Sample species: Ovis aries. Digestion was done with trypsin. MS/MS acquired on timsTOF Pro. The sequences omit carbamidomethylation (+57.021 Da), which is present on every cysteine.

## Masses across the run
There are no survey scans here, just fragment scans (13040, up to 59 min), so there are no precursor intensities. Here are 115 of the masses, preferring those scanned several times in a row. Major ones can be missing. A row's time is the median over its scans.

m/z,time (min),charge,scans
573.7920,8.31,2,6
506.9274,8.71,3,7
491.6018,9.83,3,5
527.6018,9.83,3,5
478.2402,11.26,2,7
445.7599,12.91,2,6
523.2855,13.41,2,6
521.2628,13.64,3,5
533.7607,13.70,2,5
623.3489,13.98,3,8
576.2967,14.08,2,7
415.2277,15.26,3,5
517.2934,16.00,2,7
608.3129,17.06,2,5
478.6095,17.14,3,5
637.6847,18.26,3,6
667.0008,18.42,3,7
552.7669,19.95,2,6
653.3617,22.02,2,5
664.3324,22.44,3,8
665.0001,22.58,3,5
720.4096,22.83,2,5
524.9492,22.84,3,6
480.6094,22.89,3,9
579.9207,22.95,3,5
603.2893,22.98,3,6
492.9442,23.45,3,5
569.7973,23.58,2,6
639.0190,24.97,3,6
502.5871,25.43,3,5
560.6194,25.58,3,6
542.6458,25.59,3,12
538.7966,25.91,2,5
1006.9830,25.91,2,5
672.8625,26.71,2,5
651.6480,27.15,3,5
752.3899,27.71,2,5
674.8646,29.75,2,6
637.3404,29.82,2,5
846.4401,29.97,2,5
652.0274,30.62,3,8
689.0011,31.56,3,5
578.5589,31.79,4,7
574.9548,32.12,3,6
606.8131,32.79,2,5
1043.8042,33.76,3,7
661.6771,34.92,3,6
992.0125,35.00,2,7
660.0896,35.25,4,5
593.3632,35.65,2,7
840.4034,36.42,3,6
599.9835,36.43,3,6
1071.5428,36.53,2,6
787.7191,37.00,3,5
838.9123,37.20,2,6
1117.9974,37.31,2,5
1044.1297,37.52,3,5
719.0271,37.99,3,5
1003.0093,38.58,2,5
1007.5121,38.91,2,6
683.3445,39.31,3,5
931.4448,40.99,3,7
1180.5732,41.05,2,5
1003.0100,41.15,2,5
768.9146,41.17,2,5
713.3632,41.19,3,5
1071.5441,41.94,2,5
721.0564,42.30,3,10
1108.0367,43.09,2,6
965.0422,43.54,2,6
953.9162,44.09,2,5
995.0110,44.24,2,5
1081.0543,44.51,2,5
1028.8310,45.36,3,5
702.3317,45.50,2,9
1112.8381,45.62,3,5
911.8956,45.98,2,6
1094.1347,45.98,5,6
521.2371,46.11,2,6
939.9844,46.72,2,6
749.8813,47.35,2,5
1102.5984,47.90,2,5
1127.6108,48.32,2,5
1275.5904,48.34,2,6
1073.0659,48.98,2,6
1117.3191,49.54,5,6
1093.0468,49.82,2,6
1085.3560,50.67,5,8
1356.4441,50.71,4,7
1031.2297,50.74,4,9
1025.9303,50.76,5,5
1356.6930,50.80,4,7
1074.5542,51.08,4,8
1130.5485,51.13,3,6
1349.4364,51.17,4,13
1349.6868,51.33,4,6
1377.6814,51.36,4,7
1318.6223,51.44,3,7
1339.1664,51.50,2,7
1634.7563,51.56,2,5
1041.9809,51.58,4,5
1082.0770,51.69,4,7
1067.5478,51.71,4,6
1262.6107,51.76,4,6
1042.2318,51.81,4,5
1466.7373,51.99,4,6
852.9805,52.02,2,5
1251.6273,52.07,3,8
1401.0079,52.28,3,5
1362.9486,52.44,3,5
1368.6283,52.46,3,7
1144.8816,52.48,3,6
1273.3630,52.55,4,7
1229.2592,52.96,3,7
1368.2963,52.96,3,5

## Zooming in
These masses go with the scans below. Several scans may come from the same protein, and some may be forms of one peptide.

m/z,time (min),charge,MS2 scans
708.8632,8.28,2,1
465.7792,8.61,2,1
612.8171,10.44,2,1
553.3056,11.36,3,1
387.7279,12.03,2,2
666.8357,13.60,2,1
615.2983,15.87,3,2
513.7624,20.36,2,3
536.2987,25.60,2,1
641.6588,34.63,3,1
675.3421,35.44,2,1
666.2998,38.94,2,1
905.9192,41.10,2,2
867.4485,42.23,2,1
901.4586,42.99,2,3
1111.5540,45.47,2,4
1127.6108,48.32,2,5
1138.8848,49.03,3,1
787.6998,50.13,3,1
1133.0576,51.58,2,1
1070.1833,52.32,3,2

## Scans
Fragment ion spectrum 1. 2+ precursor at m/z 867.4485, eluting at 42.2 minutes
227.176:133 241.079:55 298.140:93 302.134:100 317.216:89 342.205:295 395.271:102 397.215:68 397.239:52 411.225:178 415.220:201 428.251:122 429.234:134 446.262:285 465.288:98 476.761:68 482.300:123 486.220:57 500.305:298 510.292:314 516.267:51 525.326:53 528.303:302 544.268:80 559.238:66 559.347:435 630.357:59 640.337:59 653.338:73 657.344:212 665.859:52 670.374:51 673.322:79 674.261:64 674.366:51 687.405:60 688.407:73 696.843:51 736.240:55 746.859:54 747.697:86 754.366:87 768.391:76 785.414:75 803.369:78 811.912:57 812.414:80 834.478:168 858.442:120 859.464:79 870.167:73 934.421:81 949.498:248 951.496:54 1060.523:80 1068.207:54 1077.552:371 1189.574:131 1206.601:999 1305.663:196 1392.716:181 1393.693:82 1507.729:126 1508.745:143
Rank 1: LLDSVEQDFQLEVAK
Confidence: 0.99
From: Twinfilin actin binding protein 2 (TWF2, A0AC11DBW8)
Peak identities:
mz,ion
317.216,y3+
446.262,y4+
559.347,y5+
687.405,y6+
834.478,y7+
949.498,y8+
1077.552,y9+
1206.601,y10+
1305.663,y11+
653.338,y11++
1392.716,y12+
1507.729,y13+
754.366,y13++
227.176,b2+
342.205,b3+
429.234,b4+
528.303,b5+
657.344,b6+
785.414,b7+
428.251,y4-H2O+
670.374,y6-NH3+
1060.523,y9-NH3+
1189.574,y10-NH3+
411.225,b4-H2O+
510.292,b5-H2O+
500.305,a5+
858.442,precursor-H2O++
302.134,int(DSV)
415.220,int(LDSV)

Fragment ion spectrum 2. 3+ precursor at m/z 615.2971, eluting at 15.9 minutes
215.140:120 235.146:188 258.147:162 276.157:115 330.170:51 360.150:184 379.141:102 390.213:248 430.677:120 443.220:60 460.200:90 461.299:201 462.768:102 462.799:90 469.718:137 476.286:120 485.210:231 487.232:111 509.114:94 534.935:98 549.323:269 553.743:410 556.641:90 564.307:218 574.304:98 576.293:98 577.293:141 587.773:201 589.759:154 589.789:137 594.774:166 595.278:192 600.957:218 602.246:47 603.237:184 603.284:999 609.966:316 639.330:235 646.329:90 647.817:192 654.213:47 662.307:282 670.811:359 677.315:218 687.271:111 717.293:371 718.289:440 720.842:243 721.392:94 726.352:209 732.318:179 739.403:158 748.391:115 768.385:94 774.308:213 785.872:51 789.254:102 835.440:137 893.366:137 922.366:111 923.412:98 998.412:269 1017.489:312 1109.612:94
Rank 1: DRDQSDGFGKVYVTEK
Confidence: 0.90
From: Scinderin (SCIN, A0AC11AS03)
Peak identities:
mz,ion
276.157,y2+
639.330,y5+
564.307,y10++
602.246,b5+
717.293,b6+
774.308,b7+
553.743,b10++
603.284,b11++
258.147,y2-H2O+
1109.612,y10-H2O+
720.842,y13-NH3++
379.141,b7-NH3++
594.774,b11-NH3++
390.213,int(GFGK)
595.278,b11-NH3++ iso1

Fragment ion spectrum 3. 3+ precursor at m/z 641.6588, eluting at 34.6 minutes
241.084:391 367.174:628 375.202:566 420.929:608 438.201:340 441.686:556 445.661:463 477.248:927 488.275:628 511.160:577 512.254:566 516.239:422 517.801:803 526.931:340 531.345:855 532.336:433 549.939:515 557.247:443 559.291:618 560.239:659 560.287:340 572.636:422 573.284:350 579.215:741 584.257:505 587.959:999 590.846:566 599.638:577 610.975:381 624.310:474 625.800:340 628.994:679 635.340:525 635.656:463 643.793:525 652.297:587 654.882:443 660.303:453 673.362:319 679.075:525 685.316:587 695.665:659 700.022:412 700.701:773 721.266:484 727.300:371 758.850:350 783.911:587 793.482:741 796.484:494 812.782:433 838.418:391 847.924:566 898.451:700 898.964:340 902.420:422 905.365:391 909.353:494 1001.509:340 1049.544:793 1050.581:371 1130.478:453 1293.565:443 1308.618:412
Rank 1: GATQEEEKGAEYVASILK
Confidence: 0.60
From: Scinderin (SCIN, A0AC11AS03), if the peptide is right
Peak identities:
mz,ion
531.345,y5+
793.482,y7+
1050.581,y10+
1130.478,b11+
1293.565,b12+
488.275,y9-H2O++
838.418,y15-H2O++
727.300,b7-H2O+
557.247,b11-NH3++
635.656,precursor-H2O+++

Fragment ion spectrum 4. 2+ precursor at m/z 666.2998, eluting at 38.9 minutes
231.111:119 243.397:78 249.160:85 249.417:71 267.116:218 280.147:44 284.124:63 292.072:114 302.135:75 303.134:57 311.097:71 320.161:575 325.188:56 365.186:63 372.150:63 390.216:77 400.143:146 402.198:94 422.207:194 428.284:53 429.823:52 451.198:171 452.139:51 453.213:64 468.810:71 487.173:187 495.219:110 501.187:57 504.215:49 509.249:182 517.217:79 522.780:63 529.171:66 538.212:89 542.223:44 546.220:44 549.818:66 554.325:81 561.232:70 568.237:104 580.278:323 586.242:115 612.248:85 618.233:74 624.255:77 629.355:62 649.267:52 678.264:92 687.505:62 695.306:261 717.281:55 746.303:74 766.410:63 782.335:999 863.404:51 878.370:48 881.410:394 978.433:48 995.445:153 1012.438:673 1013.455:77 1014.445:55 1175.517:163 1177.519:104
Rank 1: [Carbamyl]-LYMVSDASGSMK
Confidence: 0.85
From: Scinderin (SCIN, A0AC11AS03)
Peak identities:
mz,ion
365.186,y3+
422.207,y4+
509.249,y5+
580.278,y6+
695.306,y7+
782.335,y8+
881.410,y9+
1012.438,y10+
1175.517,y11+
320.161,b2+
451.198,b3+
863.404,y9-H2O+
284.124,int(VSD-H2O)
302.135,int(VSD)

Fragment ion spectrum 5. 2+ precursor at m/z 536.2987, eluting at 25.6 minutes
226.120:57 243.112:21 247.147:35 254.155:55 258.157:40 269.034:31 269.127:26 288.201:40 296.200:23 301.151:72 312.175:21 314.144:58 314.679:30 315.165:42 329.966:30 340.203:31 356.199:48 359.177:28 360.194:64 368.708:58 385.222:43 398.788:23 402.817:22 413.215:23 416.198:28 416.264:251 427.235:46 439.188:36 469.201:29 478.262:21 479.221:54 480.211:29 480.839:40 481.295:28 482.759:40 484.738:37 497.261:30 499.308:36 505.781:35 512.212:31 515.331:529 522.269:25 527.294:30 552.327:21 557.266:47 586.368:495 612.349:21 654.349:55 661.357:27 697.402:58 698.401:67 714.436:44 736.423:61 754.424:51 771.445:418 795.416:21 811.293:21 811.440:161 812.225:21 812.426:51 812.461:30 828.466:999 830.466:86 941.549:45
Rank 1: [Carbamyl]-SLGGQAVQIR
Confidence: 0.90
From: Scinderin (SCIN, A0AC11AS03)
Peak identities:
mz,ion
288.201,y2+
416.264,y3+
515.331,y4+
586.368,y5+
714.436,y6+
771.445,y7+
828.466,y8+
941.549,y9+
301.151,b3+
557.266,b6+
697.402,y6-NH3+
754.424,y7-NH3+
811.440,y8-NH3+
226.120,b2-H2O+
469.201,b5-NH3+
527.294,precursor-H2O++
314.144,int(GGQA)

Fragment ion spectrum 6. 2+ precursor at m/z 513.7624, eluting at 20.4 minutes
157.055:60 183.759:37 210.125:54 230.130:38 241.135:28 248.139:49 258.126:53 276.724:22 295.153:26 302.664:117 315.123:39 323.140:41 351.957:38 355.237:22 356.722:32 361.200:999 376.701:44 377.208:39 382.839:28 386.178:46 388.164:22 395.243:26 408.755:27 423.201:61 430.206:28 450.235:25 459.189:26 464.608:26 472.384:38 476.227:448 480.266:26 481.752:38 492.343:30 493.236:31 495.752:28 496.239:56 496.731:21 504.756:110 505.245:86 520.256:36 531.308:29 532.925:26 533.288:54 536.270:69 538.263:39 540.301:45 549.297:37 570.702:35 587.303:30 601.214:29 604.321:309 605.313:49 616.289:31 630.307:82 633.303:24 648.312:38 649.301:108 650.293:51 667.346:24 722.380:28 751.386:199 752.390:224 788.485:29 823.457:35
Rank 1: QFFKDWR
Confidence: 0.95
From: Scinderin (SCIN, A0AC11AS03)
Peak identities:
mz,ion
361.200,y2+
476.227,y3+
604.321,y4+
302.664,y4++
751.386,y5+
423.201,b3+
587.303,y4-NH3+
258.126,b2-H2O+
533.288,b4-H2O+
648.312,b5-H2O+
649.301,b5-NH3+
248.139,a2+
504.756,precursor-H2O++
505.245,precursor-NH3++
430.206,int(KDW)
538.263,int(FFKD)

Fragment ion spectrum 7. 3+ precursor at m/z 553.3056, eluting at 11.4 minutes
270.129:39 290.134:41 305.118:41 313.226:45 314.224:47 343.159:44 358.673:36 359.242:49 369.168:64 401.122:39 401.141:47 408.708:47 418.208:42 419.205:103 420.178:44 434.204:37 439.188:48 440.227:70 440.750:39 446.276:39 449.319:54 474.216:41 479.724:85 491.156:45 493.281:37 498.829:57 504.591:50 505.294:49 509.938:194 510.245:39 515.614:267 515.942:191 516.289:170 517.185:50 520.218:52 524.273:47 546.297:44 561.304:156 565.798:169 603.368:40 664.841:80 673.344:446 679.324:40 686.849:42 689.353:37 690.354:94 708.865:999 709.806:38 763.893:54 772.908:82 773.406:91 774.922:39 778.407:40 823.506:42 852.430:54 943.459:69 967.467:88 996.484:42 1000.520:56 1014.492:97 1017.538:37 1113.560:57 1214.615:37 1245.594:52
Rank 1: LKASQVATGIRDNER
Confidence: 0.90
From: Scinderin (SCIN, A0AC11AS03)
Peak identities:
mz,ion
418.208,y3+
565.798,y10++
673.344,y12++
708.865,y13++
772.908,y14++
313.226,b3+
943.459,y8-NH3+
1014.492,y9-NH3+
1113.560,y10-NH3+
664.841,y12-NH3++
763.893,y14-H2O++
773.406,y14++ iso1

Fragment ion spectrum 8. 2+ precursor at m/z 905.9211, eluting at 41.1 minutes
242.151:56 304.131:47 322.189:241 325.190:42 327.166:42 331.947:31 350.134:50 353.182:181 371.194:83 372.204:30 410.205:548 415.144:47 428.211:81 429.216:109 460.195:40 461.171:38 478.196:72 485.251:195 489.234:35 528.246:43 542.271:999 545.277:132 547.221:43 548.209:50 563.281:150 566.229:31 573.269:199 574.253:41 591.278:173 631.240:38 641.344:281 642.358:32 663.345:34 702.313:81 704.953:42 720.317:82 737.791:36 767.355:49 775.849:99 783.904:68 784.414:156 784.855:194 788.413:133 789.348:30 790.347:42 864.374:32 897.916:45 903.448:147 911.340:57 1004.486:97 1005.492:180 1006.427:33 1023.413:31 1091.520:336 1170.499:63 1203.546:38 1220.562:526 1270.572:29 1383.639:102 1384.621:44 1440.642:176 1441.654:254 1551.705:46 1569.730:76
Rank 1: ELQGYESTDFVGYFR
Confidence: 0.99
From: Scinderin (SCIN, A0AC11AS03)
Peak identities:
mz,ion
322.189,y2+
485.251,y3+
542.271,y4+
641.344,y5+
788.413,y6+
903.448,y7+
1004.486,y8+
1091.520,y9+
1220.562,y10+
1383.639,y11+
1440.642,y12+
784.855,y13++
371.194,b3+
428.211,b4+
591.278,b5+
720.317,b6+
1170.499,b10+
1203.546,y10-NH3+
775.849,y13-H2O++
353.182,b3-H2O+
410.205,b4-H2O+
573.269,b5-H2O+
574.253,b5-NH3+
702.313,b6-H2O+
789.348,b7-H2O+
563.281,a5+
242.151,int(LQ)
350.134,int(GYE)
478.196,int(QGYE)
1441.654,y12+ iso1

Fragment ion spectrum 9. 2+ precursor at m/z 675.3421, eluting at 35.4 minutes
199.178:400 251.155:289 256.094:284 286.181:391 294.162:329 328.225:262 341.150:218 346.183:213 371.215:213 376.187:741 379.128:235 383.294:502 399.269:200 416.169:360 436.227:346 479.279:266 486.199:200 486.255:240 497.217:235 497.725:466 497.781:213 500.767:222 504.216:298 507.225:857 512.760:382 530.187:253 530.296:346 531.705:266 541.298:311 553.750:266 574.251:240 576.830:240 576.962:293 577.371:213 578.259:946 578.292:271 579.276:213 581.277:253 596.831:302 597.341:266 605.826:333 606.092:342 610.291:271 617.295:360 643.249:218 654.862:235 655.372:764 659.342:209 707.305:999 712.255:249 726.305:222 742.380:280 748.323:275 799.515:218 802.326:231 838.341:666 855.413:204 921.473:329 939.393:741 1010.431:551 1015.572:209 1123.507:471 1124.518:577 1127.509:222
Rank 1: LLLATMEAMN[Deamidated]GGK
Confidence: 0.90
From: Aldehyde dehydrogenase 1A1 (ALDH1A1, P51977)
Peak identities:
mz,ion
376.187,y4+
507.225,y5+
578.259,y6+
707.305,y7+
838.341,y8+
939.393,y9+
1010.431,y10+
1123.507,y11+
553.750,y11-NH3++
610.291,y12-NH3++
199.178,a2+
1124.518,y11+ iso1

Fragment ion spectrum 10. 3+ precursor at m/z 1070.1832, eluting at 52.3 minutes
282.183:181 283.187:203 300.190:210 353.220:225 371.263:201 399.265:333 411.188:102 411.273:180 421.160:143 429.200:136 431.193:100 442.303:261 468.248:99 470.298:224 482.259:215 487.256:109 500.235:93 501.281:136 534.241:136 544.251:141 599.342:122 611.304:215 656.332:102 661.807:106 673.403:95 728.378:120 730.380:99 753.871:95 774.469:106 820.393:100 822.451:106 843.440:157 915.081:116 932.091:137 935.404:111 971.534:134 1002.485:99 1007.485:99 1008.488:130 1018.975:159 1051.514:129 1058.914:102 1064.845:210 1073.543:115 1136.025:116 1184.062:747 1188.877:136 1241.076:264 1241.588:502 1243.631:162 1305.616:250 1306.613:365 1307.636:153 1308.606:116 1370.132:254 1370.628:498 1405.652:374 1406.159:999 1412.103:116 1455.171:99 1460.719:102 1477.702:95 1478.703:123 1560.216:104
Rank 1: VSLVAEENPFSMAMLLSEECFILDHGAAK
Confidence: 0.90
From: Scinderin (SCIN, A0AC11AS03)
Peak identities:
mz,ion
971.534,y9+
1184.062,y21++
1241.076,y22++
1305.616,y23++
1370.132,y24++
1405.652,y25++
1455.171,y26++
300.190,b3+
399.265,b4+
470.298,b5+
599.342,b6+
728.378,b7+
282.183,b3-H2O+
371.263,a4+
442.303,a5+
421.160,int(SMAM)
429.200,int(VAEE)
534.241,int(PFSMA)
1241.588,y22++ iso1
1370.628,y24++ iso1
1406.159,y25++ iso1

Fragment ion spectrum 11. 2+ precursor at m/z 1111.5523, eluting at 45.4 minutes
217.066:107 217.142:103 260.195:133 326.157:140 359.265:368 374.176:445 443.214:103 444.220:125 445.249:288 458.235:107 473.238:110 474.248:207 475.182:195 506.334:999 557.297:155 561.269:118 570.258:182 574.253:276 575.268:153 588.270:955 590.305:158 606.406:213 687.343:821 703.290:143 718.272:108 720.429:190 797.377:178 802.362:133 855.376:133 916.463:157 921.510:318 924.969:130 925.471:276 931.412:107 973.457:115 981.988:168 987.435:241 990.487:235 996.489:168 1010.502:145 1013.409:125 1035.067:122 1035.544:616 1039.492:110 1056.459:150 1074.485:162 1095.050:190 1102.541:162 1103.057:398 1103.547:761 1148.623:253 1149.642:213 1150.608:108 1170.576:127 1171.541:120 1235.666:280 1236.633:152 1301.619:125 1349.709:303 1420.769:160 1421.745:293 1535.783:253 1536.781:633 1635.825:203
Rank 1: IMEVDVDANSLNSNDVFVLK
Confidence: 0.99
From: Scinderin (SCIN, A0AC11AS03)
Peak identities:
mz,ion
260.195,y2+
359.265,y3+
506.334,y4+
720.429,y6+
921.510,y8+
1035.544,y9+
1148.623,y10+
1235.666,y11+
1349.709,y12+
1420.769,y13+
1535.783,y14+
924.969,y17++
374.176,b3+
473.238,b4+
588.270,b5+
687.343,b6+
802.362,b7+
987.435,b9+
1074.485,b10+
1301.619,b12+
916.463,y17-NH3++
570.258,b5-H2O+
855.376,b8-H2O+
1056.459,b10-H2O+
445.249,a4+
1102.541,precursor-H2O++
1103.057,precursor-NH3++
443.214,int(EVDV)
475.182,int(MEVD)
925.471,y17++ iso1

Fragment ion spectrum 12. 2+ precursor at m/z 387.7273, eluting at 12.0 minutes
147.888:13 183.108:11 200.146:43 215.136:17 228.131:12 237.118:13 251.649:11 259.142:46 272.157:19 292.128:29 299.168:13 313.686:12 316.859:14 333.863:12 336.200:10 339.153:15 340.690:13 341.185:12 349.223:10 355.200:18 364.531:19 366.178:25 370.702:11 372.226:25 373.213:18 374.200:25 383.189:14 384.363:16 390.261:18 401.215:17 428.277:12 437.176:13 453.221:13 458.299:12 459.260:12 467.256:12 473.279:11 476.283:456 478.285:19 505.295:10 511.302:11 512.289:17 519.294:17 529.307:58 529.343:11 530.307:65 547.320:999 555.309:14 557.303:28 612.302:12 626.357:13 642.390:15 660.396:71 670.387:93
Rank 1: NLASITR
Confidence: 0.60
From: Scinderin (SCIN, A0AC11AS03), if the peptide is right
Peak identities:
mz,ion
476.283,y4+
547.320,y5+
660.396,y6+
228.131,b2+
299.168,b3+
259.142,y2-NH3+
372.226,y3-NH3+
459.260,y4-NH3+
529.307,y5-H2O+
642.390,y6-H2O+
215.136,int(IT)
272.157,int(LAS)

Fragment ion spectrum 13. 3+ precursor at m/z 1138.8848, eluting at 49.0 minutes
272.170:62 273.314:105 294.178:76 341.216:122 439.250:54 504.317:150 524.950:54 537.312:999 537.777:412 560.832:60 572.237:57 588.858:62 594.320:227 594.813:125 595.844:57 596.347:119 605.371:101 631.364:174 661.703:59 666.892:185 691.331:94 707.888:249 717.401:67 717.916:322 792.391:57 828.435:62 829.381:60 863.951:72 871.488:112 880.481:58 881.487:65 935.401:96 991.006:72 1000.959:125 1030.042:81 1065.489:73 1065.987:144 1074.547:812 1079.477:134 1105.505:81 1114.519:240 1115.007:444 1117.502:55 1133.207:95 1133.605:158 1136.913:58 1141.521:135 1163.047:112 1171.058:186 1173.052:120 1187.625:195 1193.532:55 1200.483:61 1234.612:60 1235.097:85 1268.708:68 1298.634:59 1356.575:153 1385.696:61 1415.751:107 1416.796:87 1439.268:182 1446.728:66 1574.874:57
Rank 1: TAEEFLEQMNYSTNTQIQVLPEGGETPIFK
Confidence: 0.90
From: Scinderin (SCIN, A0AC11AS03)
Peak identities:
mz,ion
294.178,y2+
504.317,y4+
605.371,y5+
1074.547,y10+
537.777,y10++
1187.625,y11+
594.320,y11++
707.888,y13++
1030.042,y19++
691.331,b6+
1079.477,b9+
1193.532,b10+
1356.575,b11+
1268.708,y12-H2O+
1133.207,precursor-NH3+++
341.216,int(IQV)

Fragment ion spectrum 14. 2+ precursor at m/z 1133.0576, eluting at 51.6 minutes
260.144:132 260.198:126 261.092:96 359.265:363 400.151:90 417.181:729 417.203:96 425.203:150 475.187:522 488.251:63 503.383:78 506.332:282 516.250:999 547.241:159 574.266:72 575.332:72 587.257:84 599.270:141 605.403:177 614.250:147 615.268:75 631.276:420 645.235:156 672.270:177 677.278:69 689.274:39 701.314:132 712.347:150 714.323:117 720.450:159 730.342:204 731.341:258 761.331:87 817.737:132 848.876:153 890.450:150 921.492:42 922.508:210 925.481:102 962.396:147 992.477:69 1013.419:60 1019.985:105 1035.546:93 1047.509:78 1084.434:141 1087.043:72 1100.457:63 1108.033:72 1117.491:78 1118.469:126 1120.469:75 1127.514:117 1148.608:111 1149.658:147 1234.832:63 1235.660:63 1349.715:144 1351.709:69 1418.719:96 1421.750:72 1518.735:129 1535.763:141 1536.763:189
Relative to scan 11, the neutral mass is about 43.01 Da heavier. Recurring here: scan 11's y3+, y4+, y8+, y9+, y10+, y11+, y12+ and y14+. Shifted by that mass: that scan's b3+ to 417.181, b4+ to 516.250, b5+ to 631.276, b6+ to 730.342, b10+ to 1117.491.
Rank 1: [Carbamyl]-IMEVDVDANSLNSNDVFVLK
Confidence: 0.85
From: Scinderin (SCIN, A0AC11AS03)
Peak identities:
mz,ion
260.198,y2+
359.265,y3+
506.332,y4+
605.403,y5+
921.492,y8+
1035.546,y9+
1148.608,y10+
1235.660,y11+
1349.715,y12+
1535.763,y14+
417.181,b3+
516.250,b4+
631.276,b5+
730.342,b6+
1117.491,b10+
1518.735,y14-NH3+
712.347,b6-H2O+
1013.419,b9-NH3+
1100.457,b10-NH3+
260.144,a2+
488.251,a4+
261.092,int(ME)
475.187,int(MEVD)
1536.763,y14+ iso1

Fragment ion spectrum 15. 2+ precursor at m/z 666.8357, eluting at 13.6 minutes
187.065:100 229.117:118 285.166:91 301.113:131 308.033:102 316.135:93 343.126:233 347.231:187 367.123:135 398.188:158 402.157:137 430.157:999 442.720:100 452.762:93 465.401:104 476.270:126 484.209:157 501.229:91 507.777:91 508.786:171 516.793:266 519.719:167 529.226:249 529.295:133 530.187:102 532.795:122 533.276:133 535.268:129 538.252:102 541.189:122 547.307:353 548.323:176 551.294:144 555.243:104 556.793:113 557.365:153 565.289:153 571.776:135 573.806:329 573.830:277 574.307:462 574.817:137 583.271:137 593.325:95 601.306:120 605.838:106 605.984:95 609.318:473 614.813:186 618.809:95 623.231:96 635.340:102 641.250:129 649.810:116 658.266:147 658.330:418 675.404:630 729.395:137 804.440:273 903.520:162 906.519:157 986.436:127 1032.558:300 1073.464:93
Rank 1: DANEVEKAESLK
Confidence: 0.99
From: Scinderin (SCIN, A0AC11AS03)
Peak identities:
mz,ion
347.231,y3+
476.270,y4+
547.307,y5+
675.404,y6+
804.440,y7+
903.520,y8+
1032.558,y9+
573.806,y10++
609.318,y11++
301.113,b3+
430.157,b4+
529.226,b5+
658.266,b6+
986.436,b9+
1073.464,b10+
529.295,y5-H2O+
507.777,y9-H2O++
565.289,y10-NH3++
641.250,b6-NH3+
501.229,a5+
658.330,precursor-NH3++
229.117,int(EV)
574.307,y10++ iso1

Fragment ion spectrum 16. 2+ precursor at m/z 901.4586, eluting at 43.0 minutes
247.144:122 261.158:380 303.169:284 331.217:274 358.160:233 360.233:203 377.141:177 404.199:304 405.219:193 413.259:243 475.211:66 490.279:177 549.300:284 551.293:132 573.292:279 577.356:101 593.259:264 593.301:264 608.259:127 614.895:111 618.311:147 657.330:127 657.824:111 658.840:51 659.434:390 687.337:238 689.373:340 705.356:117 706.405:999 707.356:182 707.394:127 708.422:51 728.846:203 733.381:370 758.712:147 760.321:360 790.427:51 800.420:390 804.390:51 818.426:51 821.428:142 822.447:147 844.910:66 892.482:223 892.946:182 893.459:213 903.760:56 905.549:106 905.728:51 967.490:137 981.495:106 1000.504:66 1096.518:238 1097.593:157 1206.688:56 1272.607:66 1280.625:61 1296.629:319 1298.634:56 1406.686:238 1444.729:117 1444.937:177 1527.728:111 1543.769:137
Rank 1: LFVEESIYDEFVRR
Confidence: 0.99
From: Aldehyde dehydrogenase 1A1 (ALDH1A1, P51977)
Peak identities:
mz,ion
331.217,y2+
577.356,y4+
706.405,y5+
821.428,y6+
1097.593,y8+
549.300,y8++
657.330,y10++
844.910,y13++
261.158,b2+
360.233,b3+
618.311,b5+
705.356,b6+
818.426,b7+
981.495,b8+
1096.518,b9+
413.259,y3-NH3+
689.373,y5-NH3+
804.390,y6-NH3+
1296.629,y10-NH3+
687.337,b6-H2O+
800.420,b7-H2O+
892.946,precursor-NH3++
247.144,int(FV)
358.160,int(VEE)

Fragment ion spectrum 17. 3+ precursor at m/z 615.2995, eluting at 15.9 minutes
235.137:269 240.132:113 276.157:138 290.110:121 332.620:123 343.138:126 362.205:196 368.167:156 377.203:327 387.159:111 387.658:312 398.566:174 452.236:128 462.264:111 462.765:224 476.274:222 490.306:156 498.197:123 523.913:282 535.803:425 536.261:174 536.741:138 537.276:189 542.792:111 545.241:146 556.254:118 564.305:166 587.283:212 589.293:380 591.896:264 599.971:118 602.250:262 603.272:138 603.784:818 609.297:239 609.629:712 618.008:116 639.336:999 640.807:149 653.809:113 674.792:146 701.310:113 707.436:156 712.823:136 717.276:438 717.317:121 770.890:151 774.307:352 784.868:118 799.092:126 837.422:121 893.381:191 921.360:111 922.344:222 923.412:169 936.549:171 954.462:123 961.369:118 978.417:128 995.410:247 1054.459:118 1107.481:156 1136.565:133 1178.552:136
Same precursor as scan 2 and at about the same time. Shared peaks include scan 2's b5+, b6+, b7+, b11++, y2+, y5+ and y10++.
Rank 1: DRDQSDGFGKVYVTEK
Confidence: 0.99
From: Scinderin (SCIN, A0AC11AS03)
Peak identities:
mz,ion
276.157,y2+
377.203,y3+
476.274,y4+
639.336,y5+
462.264,y8++
535.803,y9++
564.305,y10++
387.159,b3+
602.250,b5+
717.276,b6+
774.307,b7+
387.658,b7++
921.360,b8+
603.272,b11++
784.868,b14++
498.197,b4-NH3+
961.369,b9-NH3+
545.241,b10-NH3++
609.297,precursor-H2O+++
609.629,precursor-NH3+++
362.205,int(VYV)
490.306,int(KVYV)

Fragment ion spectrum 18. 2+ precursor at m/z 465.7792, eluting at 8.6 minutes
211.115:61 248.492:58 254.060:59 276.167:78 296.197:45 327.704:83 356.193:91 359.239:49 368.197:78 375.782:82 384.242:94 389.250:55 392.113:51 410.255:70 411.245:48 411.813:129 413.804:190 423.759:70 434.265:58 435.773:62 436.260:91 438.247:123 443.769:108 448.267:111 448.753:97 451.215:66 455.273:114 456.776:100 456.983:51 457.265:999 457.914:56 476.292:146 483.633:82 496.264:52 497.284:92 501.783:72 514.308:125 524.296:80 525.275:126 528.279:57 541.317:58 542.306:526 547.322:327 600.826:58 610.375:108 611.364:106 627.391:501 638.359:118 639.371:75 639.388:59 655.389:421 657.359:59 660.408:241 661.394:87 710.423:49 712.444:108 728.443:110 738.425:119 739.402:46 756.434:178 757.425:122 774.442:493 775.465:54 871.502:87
Rank 1: RNLASITR
Confidence: 0.95
From: Scinderin (SCIN, A0AC11AS03)
Peak identities:
mz,ion
276.167,y2+
389.250,y3+
476.292,y4+
547.322,y5+
660.408,y6+
774.442,y7+
384.242,b3+
455.273,b4+
542.306,b5+
655.389,b6+
756.434,b7+
757.425,y7-NH3+
438.247,b4-NH3+
524.296,b5-H2O+
525.275,b5-NH3+
638.359,b6-NH3+
738.425,b7-H2O+
739.402,b7-NH3+
514.308,a5+
627.391,a6+
728.443,a7+
456.776,precursor-H2O++
457.265,precursor-NH3++

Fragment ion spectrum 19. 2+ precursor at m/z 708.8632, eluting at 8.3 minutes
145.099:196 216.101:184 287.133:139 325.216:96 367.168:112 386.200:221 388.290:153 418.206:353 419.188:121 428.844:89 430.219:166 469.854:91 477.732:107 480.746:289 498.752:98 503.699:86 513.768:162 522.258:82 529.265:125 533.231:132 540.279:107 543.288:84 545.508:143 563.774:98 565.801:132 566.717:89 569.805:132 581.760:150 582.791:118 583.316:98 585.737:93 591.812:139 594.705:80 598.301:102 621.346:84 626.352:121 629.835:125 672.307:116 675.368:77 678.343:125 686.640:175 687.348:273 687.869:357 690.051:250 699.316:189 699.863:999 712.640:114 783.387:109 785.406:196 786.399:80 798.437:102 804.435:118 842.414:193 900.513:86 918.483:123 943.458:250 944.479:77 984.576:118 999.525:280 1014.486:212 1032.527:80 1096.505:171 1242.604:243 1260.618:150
Rank 1: ASQVATGIRDNER
Confidence: 0.99
From: Scinderin (SCIN, A0AC11AS03)
Peak identities:
mz,ion
418.206,y3+
533.231,y4+
430.219,y7++
480.746,y8++
565.801,y10++
629.835,y11++
287.133,b3+
386.200,b4+
999.525,b10+
1242.604,b12+
672.307,y5-NH3+
785.406,y6-NH3+
842.414,y7-NH3+
943.458,y8-NH3+
1014.486,y9-NH3+
540.279,b6-H2O+
699.863,precursor-H2O++

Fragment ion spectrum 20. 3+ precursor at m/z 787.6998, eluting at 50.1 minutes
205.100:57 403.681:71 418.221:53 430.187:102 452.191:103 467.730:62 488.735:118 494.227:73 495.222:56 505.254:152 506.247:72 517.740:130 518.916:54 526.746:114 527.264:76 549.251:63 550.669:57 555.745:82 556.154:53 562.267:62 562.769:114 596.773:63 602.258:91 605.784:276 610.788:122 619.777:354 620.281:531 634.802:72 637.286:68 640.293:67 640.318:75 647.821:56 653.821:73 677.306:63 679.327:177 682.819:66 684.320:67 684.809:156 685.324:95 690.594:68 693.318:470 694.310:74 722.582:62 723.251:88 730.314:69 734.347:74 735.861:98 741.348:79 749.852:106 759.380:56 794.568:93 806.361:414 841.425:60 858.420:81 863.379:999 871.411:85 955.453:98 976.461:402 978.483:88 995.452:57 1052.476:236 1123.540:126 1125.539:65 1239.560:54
Rank 1: QGHEPPTFTGWFLGWDSGRW
Confidence: 0.99
From: Scinderin (SCIN, A0AC11AS03)
Peak identities:
mz,ion
205.100,y1+
418.221,y3+
505.254,y4+
620.281,y5+
806.361,y6+
403.681,y6++
863.379,y7+
976.461,y8+
488.735,y8++
1123.540,y9+
562.267,y9++
734.347,y12++
955.453,y16++
452.191,b4+
549.251,b5+
995.452,b9+
1052.476,b10+
526.746,b10++
619.777,b11++
693.318,b12++
749.852,b13++
871.411,b15++
602.258,y5-H2O+
730.314,b7-NH3+
517.740,b10-H2O++
610.788,b11-H2O++
684.320,b12-H2O++
684.809,b12-NH3++
741.348,b13-NH3++

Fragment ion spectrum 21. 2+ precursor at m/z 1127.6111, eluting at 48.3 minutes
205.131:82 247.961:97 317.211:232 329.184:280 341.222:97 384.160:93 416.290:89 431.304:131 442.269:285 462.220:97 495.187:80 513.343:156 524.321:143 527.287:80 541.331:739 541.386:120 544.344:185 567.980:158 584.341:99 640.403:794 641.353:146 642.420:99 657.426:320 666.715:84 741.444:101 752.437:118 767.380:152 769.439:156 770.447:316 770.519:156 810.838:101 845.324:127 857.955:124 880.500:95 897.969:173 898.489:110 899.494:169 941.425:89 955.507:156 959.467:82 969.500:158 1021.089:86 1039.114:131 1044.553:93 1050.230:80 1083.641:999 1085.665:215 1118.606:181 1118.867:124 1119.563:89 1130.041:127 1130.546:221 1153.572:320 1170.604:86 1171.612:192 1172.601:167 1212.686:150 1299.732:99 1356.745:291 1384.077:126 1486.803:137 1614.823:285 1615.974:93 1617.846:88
Rank 1: SQLIVVEEGSEPSELIQVLGK
Confidence: 0.99
From: Scinderin (SCIN, A0AC11AS03)
Peak identities:
mz,ion
416.290,y4+
544.344,y5+
657.426,y6+
770.519,y7+
1083.641,y10+
1212.686,y11+
1299.732,y12+
1356.745,y13+
1614.823,y15+
329.184,b3+
442.269,b4+
541.331,b5+
640.403,b6+
769.439,b7+
898.489,b8+
955.507,b9+
641.353,y12-H2O++
897.969,y17-H2O++
1153.572,b11-H2O+
513.343,a5+
1118.606,precursor-H2O++

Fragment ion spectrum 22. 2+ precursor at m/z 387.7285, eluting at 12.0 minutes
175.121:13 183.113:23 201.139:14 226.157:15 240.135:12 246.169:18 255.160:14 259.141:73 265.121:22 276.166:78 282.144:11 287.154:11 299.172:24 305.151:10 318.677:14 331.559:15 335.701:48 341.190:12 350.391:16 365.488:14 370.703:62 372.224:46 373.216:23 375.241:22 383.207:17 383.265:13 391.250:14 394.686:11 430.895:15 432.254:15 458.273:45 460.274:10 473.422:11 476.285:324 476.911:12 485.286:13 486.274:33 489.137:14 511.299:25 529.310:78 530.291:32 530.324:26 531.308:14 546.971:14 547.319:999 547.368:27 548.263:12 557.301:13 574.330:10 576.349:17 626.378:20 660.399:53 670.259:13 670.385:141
Relative to scan 18, this peptide measures about 156.10 Da lighter. Shared peaks include that scan's y2+, y4+, y5+ and y6+. Moved by the same mass: that scan's b4+ to 299.172 (b3+ here).
Rank 1: NLASITR
Confidence: 0.95
From: Scinderin (SCIN, A0AC11AS03)
Peak identities:
mz,ion
175.121,y1+
276.166,y2+
476.285,y4+
547.319,y5+
660.399,y6+
299.172,b3+
259.141,y2-NH3+
372.224,y3-NH3+
458.273,y4-H2O+
529.310,y5-H2O+
530.291,y5-NH3+
282.144,b3-NH3+

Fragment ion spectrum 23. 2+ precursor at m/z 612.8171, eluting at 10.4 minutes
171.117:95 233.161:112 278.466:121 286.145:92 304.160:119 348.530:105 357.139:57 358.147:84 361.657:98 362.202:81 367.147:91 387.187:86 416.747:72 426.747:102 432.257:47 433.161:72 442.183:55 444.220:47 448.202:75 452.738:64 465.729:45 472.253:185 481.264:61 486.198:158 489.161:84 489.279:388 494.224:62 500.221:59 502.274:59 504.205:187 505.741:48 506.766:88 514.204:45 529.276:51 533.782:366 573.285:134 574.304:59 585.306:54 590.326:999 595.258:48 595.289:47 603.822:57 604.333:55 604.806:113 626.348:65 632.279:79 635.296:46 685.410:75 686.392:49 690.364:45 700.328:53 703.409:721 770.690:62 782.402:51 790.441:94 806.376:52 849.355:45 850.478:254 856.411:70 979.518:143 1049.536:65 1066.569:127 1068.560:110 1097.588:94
Rank 1: GTSEFITGKER
Confidence: 0.99
From: von Willebrand factor A domain containing 5A (VWA5A, A0AC11DPM3)
Peak identities:
mz,ion
304.160,y2+
432.257,y3+
489.279,y4+
590.326,y5+
703.409,y6+
850.478,y7+
979.518,y8+
533.782,y9++
635.296,b6+
472.253,y4-NH3+
686.392,y6-NH3+
481.264,y8-H2O++
1049.536,y9-NH3+
357.139,b4-H2O+
504.205,b5-H2O+

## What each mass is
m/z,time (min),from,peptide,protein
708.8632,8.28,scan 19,ASQVATGIRDNER,SCIN
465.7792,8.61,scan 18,RNLASITR,SCIN
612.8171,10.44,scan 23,GTSEFITGKER,VWA5A
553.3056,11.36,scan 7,LKASQVATGIRDNER,SCIN
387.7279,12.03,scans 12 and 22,NLASITR,SCIN
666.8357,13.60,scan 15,DANEVEKAESLK,SCIN
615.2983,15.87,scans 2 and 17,DRDQSDGFGKVYVTEK,SCIN
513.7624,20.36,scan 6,QFFKDWR,SCIN
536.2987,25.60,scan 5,[Carbamyl]-SLGGQAVQIR,SCIN
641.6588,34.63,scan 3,GATQEEEKGAEYVASILK (uncertain),"SCIN, if the peptide is right"
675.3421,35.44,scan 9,LLLATMEAMN[Deamidated]GGK,ALDH1A1
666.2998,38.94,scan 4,[Carbamyl]-LYMVSDASGSMK,SCIN
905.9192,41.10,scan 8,ELQGYESTDFVGYFR,SCIN
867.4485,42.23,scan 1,LLDSVEQDFQLEVAK,TWF2
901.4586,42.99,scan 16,LFVEESIYDEFVRR,ALDH1A1
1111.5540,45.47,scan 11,IMEVDVDANSLNSNDVFVLK,SCIN
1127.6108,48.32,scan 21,SQLIVVEEGSEPSELIQVLGK,SCIN
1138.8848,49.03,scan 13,TAEEFLEQMNYSTNTQIQVLPEGGETPIFK,SCIN
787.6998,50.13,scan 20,QGHEPPTFTGWFLGWDSGRW,SCIN
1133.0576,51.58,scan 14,[Carbamyl]-IMEVDVDANSLNSNDVFVLK,SCIN
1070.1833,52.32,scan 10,VSLVAEENPFSMAMLLSEECFILDHGAAK,SCIN

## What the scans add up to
- Scans 2, 4, 5, 6, 7, 8, 10, 11, 13, 14, 15, 17, 18, 19, 20, 21 and 22: 15 peptides of Scinderin (SCIN, A0AC11AS03). These scans cover residues 98-112, 188-202, 206-226, 251-291, 312-364, 463-472, 517-544, 661-672 and 696-715 of its 715 residues. Scans 3 and 12 may belong here too.
- Scans 9 and 16: 2 peptides of Aldehyde dehydrogenase 1A1 (ALDH1A1, P51977). These scans cover residues 101-113 and 309-322 of its 501 residues.